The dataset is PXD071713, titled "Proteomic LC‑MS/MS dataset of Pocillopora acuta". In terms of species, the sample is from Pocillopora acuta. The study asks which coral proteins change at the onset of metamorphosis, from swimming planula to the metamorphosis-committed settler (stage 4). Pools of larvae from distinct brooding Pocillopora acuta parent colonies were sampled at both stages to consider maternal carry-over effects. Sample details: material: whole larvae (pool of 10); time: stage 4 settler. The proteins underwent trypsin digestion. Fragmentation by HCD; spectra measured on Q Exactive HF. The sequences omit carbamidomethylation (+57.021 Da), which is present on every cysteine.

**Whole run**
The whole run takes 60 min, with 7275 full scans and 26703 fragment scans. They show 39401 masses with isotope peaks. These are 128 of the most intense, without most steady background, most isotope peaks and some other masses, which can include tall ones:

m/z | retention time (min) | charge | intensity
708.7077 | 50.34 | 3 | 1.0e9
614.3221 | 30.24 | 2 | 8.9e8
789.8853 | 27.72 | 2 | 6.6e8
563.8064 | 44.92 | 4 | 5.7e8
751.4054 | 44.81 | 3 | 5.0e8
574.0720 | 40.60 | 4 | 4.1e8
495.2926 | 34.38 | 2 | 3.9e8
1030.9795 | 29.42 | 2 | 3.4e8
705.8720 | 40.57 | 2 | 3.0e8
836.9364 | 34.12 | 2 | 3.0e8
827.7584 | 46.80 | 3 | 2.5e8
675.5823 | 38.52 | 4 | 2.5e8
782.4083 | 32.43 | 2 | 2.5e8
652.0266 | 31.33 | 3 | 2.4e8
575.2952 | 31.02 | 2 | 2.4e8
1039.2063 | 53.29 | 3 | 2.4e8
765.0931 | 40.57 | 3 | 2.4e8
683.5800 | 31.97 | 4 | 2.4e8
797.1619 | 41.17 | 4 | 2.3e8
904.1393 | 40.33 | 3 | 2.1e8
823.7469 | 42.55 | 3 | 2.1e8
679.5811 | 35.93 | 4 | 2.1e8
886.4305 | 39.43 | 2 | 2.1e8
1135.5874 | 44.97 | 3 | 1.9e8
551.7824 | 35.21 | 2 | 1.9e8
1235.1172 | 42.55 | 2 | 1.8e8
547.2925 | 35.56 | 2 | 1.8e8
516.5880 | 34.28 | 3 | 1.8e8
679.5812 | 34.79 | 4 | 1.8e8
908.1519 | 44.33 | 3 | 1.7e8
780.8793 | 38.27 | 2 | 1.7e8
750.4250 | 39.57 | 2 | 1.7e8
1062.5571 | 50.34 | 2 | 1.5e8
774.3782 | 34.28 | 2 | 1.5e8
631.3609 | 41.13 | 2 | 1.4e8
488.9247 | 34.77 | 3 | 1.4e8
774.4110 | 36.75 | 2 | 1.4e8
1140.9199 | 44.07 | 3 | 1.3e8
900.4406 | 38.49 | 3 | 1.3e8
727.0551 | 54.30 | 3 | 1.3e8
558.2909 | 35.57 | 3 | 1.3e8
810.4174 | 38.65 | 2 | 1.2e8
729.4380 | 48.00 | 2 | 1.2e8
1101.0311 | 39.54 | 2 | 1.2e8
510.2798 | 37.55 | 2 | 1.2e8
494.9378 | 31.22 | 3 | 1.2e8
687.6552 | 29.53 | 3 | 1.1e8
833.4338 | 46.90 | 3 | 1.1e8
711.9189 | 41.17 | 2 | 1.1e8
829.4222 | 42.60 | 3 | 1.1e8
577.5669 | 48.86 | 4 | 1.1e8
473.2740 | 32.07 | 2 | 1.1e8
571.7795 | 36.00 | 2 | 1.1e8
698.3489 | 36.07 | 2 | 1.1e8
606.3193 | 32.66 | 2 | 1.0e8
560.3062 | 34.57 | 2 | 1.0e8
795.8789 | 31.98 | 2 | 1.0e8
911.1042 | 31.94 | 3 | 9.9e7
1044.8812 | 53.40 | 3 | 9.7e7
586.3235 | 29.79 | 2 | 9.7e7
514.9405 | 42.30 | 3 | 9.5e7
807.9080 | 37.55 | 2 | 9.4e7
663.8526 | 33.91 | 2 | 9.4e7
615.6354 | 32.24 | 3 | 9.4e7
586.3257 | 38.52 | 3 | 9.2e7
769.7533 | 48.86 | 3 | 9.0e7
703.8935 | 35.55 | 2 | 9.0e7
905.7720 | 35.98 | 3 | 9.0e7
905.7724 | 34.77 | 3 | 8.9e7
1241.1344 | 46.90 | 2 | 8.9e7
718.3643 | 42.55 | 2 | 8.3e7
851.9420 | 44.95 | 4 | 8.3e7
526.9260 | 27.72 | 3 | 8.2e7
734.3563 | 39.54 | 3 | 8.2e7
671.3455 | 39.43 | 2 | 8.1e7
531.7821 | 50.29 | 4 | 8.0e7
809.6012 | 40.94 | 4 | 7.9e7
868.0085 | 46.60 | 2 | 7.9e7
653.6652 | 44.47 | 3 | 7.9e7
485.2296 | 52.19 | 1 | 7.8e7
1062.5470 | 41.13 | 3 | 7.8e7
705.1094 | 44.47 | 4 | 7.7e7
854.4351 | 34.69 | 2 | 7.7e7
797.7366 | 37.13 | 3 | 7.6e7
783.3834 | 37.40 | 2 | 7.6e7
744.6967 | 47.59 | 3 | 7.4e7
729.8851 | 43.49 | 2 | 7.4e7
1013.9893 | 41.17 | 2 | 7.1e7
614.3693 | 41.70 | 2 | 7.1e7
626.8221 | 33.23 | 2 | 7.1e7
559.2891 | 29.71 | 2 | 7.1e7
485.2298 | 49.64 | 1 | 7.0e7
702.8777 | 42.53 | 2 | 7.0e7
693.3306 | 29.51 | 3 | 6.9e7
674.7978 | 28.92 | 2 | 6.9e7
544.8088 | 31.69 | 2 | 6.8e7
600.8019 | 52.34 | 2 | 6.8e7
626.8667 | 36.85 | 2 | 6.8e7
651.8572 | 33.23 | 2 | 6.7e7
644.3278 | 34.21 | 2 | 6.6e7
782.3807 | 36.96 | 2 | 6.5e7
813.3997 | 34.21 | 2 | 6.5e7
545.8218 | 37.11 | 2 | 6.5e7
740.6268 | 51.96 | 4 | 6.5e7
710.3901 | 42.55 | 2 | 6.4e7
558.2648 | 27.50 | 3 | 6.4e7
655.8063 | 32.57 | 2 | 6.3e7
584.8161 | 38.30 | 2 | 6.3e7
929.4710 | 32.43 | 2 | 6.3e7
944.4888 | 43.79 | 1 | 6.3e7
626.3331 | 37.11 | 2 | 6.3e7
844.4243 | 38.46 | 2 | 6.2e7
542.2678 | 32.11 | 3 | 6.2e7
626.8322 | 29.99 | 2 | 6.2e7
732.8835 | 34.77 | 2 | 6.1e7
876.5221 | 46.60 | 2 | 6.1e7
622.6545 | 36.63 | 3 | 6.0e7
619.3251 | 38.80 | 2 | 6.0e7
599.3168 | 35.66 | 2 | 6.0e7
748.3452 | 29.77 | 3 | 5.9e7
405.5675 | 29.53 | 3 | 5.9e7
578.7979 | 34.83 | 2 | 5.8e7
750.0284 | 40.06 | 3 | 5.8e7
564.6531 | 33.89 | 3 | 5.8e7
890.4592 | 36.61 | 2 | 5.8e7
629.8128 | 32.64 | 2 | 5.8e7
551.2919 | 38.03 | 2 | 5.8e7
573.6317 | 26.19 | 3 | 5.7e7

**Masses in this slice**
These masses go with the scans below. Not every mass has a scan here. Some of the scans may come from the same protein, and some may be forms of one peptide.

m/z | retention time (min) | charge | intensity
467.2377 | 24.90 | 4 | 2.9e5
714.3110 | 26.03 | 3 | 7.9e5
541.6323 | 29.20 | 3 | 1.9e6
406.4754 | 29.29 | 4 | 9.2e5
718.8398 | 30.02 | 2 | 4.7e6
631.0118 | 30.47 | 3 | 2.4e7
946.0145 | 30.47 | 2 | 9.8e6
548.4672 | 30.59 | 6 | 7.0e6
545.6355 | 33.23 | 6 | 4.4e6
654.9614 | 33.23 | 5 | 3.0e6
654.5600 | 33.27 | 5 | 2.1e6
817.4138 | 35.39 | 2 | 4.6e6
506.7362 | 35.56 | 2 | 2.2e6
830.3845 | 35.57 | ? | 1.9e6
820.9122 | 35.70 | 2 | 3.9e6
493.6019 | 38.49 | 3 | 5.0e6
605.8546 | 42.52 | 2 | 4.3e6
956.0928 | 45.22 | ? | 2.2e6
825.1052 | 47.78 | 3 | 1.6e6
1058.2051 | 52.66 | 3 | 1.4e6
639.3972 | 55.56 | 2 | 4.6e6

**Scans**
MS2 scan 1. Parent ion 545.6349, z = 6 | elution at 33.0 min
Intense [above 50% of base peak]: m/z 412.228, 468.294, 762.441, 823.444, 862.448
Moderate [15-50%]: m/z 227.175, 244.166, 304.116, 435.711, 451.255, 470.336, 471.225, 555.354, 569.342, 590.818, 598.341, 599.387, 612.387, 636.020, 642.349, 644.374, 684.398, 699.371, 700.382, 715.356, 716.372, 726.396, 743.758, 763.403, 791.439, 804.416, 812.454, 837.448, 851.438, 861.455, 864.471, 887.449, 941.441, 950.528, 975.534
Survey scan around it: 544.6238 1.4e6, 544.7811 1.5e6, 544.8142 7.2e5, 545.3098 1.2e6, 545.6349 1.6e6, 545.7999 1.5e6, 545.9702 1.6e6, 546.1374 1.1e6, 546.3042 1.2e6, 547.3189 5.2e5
Best match: VPSLHYGTNAPLLHVRPHVPFVHMTPPVR [0.90]
Peak identities:
ion	m/z
y4	468.29
y5	569.34
y6	700.38
y7	837.45
y10++	590.82
y16+++	636.02
y19+++	743.76
b15-H2O++	791.44

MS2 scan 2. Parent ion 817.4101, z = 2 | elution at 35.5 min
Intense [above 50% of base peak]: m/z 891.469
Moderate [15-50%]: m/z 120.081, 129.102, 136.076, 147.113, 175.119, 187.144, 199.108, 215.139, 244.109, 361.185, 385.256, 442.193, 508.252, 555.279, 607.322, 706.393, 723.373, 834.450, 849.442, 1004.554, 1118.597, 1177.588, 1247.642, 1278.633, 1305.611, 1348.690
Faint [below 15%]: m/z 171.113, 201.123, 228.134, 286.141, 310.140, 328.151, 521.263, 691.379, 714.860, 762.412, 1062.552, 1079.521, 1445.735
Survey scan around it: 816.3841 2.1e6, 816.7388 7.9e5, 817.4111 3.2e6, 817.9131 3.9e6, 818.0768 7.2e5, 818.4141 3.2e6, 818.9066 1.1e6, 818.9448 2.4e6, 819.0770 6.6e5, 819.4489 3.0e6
Best match: TSPTENLGQVVFGER [0.99]
Peak identities:
ion	m/z
y1	175.12
y3	361.19
y4	508.25
y5	607.32
y6	706.39
y7	834.45
y8	891.47
y9	1004.55
y10	1118.60
y11	1247.64
y12	1348.69
y13	1445.74
y13++	723.37
b3	286.14
y13-NH3++	714.86
internal LG	171.11
internal PT	199.11
internal NL	228.13
internal PTE-H2O	310.14
internal PTE	328.15
internal PTEN	442.19
internal PTENL	555.28
F immonium	120.08

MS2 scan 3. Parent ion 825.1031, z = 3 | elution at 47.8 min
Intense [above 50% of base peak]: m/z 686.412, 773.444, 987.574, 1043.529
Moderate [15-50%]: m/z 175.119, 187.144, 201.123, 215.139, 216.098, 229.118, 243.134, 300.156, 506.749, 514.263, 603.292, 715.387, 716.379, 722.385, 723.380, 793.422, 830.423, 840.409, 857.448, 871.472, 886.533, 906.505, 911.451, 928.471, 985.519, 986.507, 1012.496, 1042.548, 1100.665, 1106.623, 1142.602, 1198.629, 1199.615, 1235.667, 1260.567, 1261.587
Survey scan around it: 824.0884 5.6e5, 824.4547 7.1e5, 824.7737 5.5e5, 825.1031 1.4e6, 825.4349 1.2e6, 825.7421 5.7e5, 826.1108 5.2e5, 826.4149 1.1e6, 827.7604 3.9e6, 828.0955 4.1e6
Best match: NTGQITELAGCDLLTISPSLLEK [0.90]
Peak identities:
ion	m/z
y6	686.41
y7	773.44
y8	886.53
y9	987.57
y10	1100.67
b2	216.10
b5	514.26
b8	857.45
b9	928.47
b10	985.52
b12	1260.57
b8-NH3	840.41
b9-NH3	911.45

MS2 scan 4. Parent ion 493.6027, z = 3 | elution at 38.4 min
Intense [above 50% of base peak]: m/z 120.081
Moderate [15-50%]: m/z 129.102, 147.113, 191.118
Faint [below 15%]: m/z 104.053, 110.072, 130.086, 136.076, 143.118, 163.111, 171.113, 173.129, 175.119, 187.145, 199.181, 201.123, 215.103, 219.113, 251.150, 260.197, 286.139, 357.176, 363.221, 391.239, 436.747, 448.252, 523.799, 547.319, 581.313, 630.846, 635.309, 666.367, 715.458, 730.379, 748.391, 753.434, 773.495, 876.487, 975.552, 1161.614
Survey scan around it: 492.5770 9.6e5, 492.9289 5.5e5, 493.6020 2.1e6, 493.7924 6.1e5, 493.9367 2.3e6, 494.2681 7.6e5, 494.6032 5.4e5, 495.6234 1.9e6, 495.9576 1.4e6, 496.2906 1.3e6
Best match: FAVDAVKLEDMIK [0.99]
Peak identities:
ion	m/z
y1	147.11
y2	260.20
y3	391.24
y5	635.31
y6	748.39
y7	876.49
y8	975.55
y9++	523.80
y10	1161.61
y10++	581.31
y11++	630.85
y12++	666.37
b2	219.11
y1-H2O	129.10
y1-NH3	130.09
y6-H2O	730.38
a2	191.12
internal AV-CO	143.12
internal AV	171.11
internal VD	215.10
internal AVD	286.14
internal AVDA	357.18
M immonium	104.05
F immonium	120.08

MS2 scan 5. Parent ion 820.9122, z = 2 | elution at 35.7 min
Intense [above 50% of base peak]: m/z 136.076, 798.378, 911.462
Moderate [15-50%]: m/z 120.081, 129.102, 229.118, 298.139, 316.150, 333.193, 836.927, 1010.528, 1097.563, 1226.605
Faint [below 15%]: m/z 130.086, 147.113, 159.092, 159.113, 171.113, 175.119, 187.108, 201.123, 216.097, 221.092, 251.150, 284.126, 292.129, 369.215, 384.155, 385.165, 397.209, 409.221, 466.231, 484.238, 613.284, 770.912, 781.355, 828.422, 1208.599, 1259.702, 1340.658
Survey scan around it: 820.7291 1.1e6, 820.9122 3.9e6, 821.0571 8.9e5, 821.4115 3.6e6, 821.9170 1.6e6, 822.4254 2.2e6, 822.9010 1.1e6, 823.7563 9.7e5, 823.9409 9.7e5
Best match: LDSVESVIPYEYAR [0.99]
Peak identities:
ion	m/z
y1	175.12
y3	409.22
y6	798.38
y7	911.46
y8	1010.53
y9	1097.56
y10	1226.61
b2	229.12
b3	316.15
y6-NH3	781.36
y10-H2O	1208.60
b3-H2O	298.14
b4-H2O	397.21
b6-H2O	613.28
a2	201.12
internal SV-CO	159.11
internal SV	187.11
Y immonium	136.08

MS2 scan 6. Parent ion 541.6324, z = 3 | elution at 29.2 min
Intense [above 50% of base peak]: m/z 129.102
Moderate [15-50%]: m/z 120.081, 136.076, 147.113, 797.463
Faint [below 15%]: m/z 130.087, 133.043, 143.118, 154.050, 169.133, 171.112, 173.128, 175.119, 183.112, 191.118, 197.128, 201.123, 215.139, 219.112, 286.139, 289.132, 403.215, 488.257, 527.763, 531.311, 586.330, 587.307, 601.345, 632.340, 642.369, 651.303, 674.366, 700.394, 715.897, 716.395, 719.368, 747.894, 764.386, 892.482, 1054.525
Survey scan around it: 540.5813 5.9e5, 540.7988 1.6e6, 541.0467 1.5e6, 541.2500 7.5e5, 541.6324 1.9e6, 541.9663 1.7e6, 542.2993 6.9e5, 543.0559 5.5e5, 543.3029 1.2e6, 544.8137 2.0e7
Best match: KFAVDAVKLEDM(+15.99)IK [0.99]
Peak identities:
ion	m/z
y1	147.11
y5	651.30
y6	764.39
y7	892.48
y12++	674.37
y13++	747.89
b6	632.34
y1-H2O	129.10
y1-NH3	130.09
y5-CH4SO	587.31
y12-CH4SO++	642.37
y13-CH4SO++	715.90
internal AVD	286.14
F immonium	120.08
y13-CH4SO++ 13C	716.40

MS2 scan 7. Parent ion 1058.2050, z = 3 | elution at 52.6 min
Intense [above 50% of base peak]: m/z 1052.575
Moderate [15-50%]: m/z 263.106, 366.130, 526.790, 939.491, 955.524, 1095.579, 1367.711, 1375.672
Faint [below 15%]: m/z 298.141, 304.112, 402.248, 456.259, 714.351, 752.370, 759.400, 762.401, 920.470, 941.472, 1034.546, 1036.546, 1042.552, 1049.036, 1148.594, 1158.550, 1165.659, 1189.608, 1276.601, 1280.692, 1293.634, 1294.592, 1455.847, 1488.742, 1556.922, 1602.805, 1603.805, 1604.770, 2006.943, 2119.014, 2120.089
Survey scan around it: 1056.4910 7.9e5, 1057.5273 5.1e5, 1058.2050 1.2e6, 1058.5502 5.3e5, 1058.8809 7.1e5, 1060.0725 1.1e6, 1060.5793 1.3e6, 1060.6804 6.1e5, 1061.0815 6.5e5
Best match: SYDILANAGAHYVIDSISDLPPVIEDINR selected as M+2 [0.90]
Peak identities:
ion	m/z
y3	402.25
y6	759.40
y8	955.52
y9	1052.58
y9++	526.79
y10	1165.66
y11	1280.69
y12	1367.71
b3	366.13
b12	1276.60
b13	1375.67
b14	1488.74
b15	1603.81
b20	2119.01
y9-H2O	1034.55
y17-NH3++	939.49

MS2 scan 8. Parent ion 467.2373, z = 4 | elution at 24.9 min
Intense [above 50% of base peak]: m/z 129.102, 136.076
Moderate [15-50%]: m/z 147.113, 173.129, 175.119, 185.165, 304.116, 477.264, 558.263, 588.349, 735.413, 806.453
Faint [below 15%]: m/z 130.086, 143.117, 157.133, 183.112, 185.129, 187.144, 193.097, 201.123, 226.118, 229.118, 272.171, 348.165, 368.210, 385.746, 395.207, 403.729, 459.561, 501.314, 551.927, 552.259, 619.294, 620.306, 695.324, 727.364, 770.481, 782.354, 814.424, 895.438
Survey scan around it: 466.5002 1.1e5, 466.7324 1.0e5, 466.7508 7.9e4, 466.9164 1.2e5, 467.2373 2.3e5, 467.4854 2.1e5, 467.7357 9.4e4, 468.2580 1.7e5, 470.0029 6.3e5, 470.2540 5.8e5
Best match: VIGYGHSTGVLSHYYGR [0.99]
Peak identities:
ion	m/z
y1	175.12
y4	558.26
y5	695.32
y5++	348.17
y6	782.35
y7	895.44
y11++	620.31
y12+++	459.56
y15+++	551.93
b14-H2O++	727.36
a2	185.17
Y immonium	136.08
y15+++ 13C	552.26
Probably mixed in: VKDKDVEVFAFSTKPR (4+), giving y2 272.17, y4 501.31, y6 735.41, y7 806.45, b7 814.42

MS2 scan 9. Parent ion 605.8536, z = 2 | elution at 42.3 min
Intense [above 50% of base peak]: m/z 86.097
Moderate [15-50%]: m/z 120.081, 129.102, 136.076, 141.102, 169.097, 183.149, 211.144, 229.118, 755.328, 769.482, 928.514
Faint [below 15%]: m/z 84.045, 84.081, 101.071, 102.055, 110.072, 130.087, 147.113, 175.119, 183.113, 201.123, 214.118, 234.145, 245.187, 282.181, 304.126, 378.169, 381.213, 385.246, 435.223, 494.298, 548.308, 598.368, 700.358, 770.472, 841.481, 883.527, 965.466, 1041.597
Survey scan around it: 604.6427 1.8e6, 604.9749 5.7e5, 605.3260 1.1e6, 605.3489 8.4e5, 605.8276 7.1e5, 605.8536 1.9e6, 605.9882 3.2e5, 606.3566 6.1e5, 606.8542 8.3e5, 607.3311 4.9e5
Best match: LDVNPIEALVK [0.90]
Peak identities:
ion	m/z
y1	147.11
y7	769.48
y7++	385.25
y8	883.53
b2	229.12
y1-H2O	129.10
y1-NH3	130.09
a2	201.12
E-H2O immonium	84.05
K-NH3 immonium	84.08
L/I immonium	86.10
E immonium	102.06
Probably mixed in: APLSAYLLFSK (2+), giving b2 169.10, y2 234.15, b3 282.18, y3 381.21, y4 494.30, y7 841.48, y8 928.51, y9 1041.60

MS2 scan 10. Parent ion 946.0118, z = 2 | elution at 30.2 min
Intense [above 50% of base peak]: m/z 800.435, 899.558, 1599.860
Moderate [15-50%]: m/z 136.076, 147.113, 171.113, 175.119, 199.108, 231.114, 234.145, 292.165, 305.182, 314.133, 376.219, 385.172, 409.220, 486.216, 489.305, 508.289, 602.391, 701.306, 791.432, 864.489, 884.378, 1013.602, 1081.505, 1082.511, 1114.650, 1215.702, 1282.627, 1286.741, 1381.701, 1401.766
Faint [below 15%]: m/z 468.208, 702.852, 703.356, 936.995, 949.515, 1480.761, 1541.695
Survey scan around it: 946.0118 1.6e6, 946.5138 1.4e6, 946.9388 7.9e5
Best match: YKPTDATTNPSLLLAASK [0.99]
Peak identities:
ion	m/z
y1	147.11
y2	234.15
y3	305.18
y4	376.22
y5	489.31
y6	602.39
y9	899.56
y10	1013.60
y11	1114.65
y12	1215.70
y13	1286.74
y14	1401.77
y16	1599.86
y16++	800.44
y17++	864.49
b2	292.17
y16-H2O++	791.43
internal PT-CO	171.11
internal PT	199.11
internal PTD	314.13
internal PTDA	385.17
Y immonium	136.08

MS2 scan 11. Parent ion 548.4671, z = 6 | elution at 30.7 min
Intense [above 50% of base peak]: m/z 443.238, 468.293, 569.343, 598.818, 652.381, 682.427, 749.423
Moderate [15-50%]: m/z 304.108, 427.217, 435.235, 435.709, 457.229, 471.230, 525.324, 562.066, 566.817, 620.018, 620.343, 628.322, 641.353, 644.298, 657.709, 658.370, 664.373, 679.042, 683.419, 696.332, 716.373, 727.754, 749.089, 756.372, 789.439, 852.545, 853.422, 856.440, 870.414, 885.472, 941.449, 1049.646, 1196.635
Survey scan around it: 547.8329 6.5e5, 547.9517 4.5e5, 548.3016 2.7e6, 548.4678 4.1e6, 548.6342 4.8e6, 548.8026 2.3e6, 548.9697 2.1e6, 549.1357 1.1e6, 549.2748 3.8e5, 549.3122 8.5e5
Best match: VPSLHYGTNAPLLHVRPHVPFVHM(+15.99)TPPVR selected as M+1 [0.85]
Peak identities:
ion	m/z
y4	468.29
y5	569.34
y6	716.37
y7	853.42
y7++	427.22
y10	1196.64
y10++	598.82
y16+++	641.35
y17+++	679.04
y19+++	749.09
y6-CH4SO	652.38
y7-CH4SO	789.44
y10-CH4SO++	566.82
internal PSLH	435.24
y19+++ 13C	749.42

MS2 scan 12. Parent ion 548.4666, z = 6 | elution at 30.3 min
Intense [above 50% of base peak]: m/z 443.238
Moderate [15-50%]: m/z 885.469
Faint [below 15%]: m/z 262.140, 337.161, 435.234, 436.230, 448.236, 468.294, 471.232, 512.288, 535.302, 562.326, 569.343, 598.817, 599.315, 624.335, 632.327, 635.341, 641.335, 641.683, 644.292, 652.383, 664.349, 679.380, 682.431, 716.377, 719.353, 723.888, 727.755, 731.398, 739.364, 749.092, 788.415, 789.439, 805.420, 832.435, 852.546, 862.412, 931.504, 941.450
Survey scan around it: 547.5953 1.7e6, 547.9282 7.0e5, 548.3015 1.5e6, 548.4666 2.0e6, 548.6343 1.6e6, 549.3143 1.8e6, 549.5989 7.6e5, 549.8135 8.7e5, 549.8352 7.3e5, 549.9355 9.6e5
Best match: VPSLHYGTNAPLLHVRPHVPFVHM(+15.99)TPPVR selected as M+1 [0.55]
Peak identities:
ion	m/z
y4	468.29
y5	569.34
y6	716.38
y10++	598.82
y19+++	749.09
y6-CH4SO	652.38
y7-CH4SO	789.44
y10++ 13C	599.32

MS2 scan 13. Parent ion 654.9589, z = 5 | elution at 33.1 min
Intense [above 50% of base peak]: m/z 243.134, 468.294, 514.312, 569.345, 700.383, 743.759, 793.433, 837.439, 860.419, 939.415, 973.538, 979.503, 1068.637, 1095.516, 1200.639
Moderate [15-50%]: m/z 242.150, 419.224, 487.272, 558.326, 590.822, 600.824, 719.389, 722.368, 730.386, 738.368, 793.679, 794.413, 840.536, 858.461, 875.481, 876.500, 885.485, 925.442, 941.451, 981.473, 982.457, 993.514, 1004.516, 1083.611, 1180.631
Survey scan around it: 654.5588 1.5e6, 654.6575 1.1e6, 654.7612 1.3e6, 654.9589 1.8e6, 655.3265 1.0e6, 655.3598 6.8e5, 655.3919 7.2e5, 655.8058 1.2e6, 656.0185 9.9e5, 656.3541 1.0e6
Best match: VPSLHYGTNAPLLHVRPHVPFVHMTPPVR selected as M+2 [0.50]; VPSLHYGTN(+0.98)APLLHVRPHVPFVHMTPPVR selected as M+1 [0.10]
The extra dalton could be deamidation or an isotope peak.
Peak identities (top candidate):
ion	m/z
y4	468.29
y5	569.35
y6	700.38
y7	837.44
y7++	419.22
y10	1180.63
y10++	590.82
y19+++	743.76

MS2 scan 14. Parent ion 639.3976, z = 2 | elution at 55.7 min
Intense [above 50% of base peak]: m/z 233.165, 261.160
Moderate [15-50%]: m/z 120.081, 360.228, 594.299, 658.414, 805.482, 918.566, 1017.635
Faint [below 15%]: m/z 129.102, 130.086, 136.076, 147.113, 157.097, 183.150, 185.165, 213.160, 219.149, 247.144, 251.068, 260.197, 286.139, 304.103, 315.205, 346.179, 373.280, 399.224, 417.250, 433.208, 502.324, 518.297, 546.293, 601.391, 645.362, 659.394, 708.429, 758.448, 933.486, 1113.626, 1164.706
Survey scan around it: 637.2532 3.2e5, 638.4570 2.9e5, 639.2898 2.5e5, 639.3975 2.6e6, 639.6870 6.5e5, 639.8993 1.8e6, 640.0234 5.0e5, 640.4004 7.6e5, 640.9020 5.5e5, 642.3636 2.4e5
Best match: IFVLFGVEILK [0.99]
Peak identities:
ion	m/z
y1	147.11
y2	260.20
y3	373.28
y4	502.32
y5	601.39
y6	658.41
y7	805.48
y8	918.57
y9	1017.64
y10	1164.71
b2	261.16
b3	360.23
y1-H2O	129.10
y1-NH3	130.09
b6-H2O	659.39
a2	233.17
internal GV	157.10
internal VL-CO	185.17
internal VL	213.16
internal FV-CO	219.15
internal FV	247.14
internal GVE	286.14
internal GVEI	399.22
internal VLFG	417.25
internal FGVE	433.21
F immonium	120.08

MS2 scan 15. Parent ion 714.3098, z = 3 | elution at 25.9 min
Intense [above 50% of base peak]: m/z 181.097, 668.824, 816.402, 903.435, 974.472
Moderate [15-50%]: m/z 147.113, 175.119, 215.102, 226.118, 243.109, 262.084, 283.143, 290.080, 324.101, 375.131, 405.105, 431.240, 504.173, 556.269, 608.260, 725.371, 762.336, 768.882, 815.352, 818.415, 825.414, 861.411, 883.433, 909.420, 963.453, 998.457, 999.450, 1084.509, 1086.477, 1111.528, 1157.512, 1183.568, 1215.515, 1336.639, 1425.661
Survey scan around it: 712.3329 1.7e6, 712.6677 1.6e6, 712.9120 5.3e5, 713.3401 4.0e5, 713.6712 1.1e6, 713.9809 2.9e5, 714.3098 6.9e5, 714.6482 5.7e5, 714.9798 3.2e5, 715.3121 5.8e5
Best match: YCSTGFPIGCHVSEDGQAR [0.90]
Peak identities:
ion	m/z
y1	175.12
y4	431.24
y7	762.34
y8	861.41
y9	998.46
y11	1215.52
y11++	608.26
y13	1425.66
y17++	909.42
b2	324.10

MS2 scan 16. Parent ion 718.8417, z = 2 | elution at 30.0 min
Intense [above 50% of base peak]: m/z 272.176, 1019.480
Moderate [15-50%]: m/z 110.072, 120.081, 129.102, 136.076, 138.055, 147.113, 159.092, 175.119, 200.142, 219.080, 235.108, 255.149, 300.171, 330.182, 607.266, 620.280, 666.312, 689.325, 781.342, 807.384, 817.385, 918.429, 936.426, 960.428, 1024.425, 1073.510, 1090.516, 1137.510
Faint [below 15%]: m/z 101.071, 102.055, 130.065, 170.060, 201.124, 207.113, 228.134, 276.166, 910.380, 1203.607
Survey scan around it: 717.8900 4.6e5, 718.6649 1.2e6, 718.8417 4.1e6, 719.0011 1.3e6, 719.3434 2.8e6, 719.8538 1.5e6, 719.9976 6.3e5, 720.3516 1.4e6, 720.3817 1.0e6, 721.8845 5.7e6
Best match: WLLNEDAM(+15.99)ATEK [0.99]
Peak identities:
ion	m/z
y1	147.11
y6	666.31
y7	781.34
y8	910.38
y9	1024.43
y10	1137.51
b2	300.17
y1-H2O	129.10
y9-CH4SO	960.43
y10-CH4SO	1073.51
a2	272.18
E immonium	102.06
W immonium	159.09

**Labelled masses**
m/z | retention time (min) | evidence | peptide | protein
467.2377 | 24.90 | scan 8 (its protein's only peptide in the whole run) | VIGYGHSTGVLSHYYGR | Creatinase (A0A3M6UEP0) (rests on one peptide)
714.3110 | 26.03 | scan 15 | YCSTGFPIGCHVSEDGQAR | Transmembrane 9 superfamily member (A0AAU9XGF8)
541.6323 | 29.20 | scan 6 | KFAVDAVKLEDM(+15.99)IK | Transaldolase (A0A3M6TKN8)
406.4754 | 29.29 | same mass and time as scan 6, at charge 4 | KFAVDAVKLEDM(+15.99)IK | Transaldolase (A0A3M6TKN8)
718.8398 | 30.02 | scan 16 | WLLNEDAM(+15.99)ATEK | Transaldolase (A0A3M6TKN8)
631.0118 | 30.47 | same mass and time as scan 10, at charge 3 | YKPTDATTNPSLLLAASK | Transaldolase (A0A3M6TKN8)
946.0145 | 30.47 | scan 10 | YKPTDATTNPSLLLAASK | Transaldolase (A0A3M6TKN8)
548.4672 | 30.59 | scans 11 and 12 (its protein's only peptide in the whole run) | VPSLHYGTNAPLLHVRPHVPFVHM(+15.99)TPPVR selected as M+1 | Uncharacterized protein (A0A3M6TUV1) (rests on one peptide)
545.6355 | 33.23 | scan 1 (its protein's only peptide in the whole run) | VPSLHYGTNAPLLHVRPHVPFVHMTPPVR | Uncharacterized protein (A0A3M6TUV1) (rests on one peptide)
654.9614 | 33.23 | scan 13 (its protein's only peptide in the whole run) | VPSLHYGTNAPLLHVRPHVPFVHMTPPVR selected as M+2 (only a guess) | Uncharacterized protein (A0A3M6TUV1), if the peptide is right (rests on one peptide)
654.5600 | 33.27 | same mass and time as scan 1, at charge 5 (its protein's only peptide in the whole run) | VPSLHYGTNAPLLHVRPHVPFVHMTPPVR | Uncharacterized protein (A0A3M6TUV1) (rests on one peptide)
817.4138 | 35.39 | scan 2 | TSPTENLGQVVFGER | Transmembrane 9 superfamily member (A0AAU9XGF8)
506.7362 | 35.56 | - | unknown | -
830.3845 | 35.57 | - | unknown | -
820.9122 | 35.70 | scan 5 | LDSVESVIPYEYAR | Transmembrane 9 superfamily member (A0AAU9XGF8)
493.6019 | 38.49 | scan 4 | FAVDAVKLEDMIK | Transaldolase (A0A3M6TKN8)
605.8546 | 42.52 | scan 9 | LDVNPIEALVK | Phosphonoacetaldehyde hydrolase (A0A3M6UY30)
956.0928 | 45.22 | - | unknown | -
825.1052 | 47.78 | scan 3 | NTGQITELAGCDLLTISPSLLEK | Transaldolase (A0A3M6TKN8)
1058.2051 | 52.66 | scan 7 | SYDILANAGAHYVIDSISDLPPVIEDINR selected as M+2 | Phosphonoacetaldehyde hydrolase (A0A3M6UY30)
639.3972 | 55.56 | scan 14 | IFVLFGVEILK | Transaldolase (A0A3M6TKN8)

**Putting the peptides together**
- Scans 2, 5 and 15: 3 peptides of Transmembrane 9 superfamily member (PMEA_00022757, A0AAU9XGF8, Pocillopora meandrina). These scans cover residues 56-69, 80-94 and 166-184 of its 661 residues.
- Scans 3, 4, 6, 10, 14 and 16: 6 peptides of Transaldolase (pdam_00006654, A0A3M6TKN8, Pocillopora damicornis). These scans cover residues 27-44, 77-87, 229-251, 285-296 and 303-316 of its 321 residues.
- Scans 7 and 9: 2 peptides of Phosphonoacetaldehyde hydrolase (pdam_00006438, A0A3M6UY30, Pocillopora damicornis). These scans cover residues 242-252 and 296-324 of its 332 residues.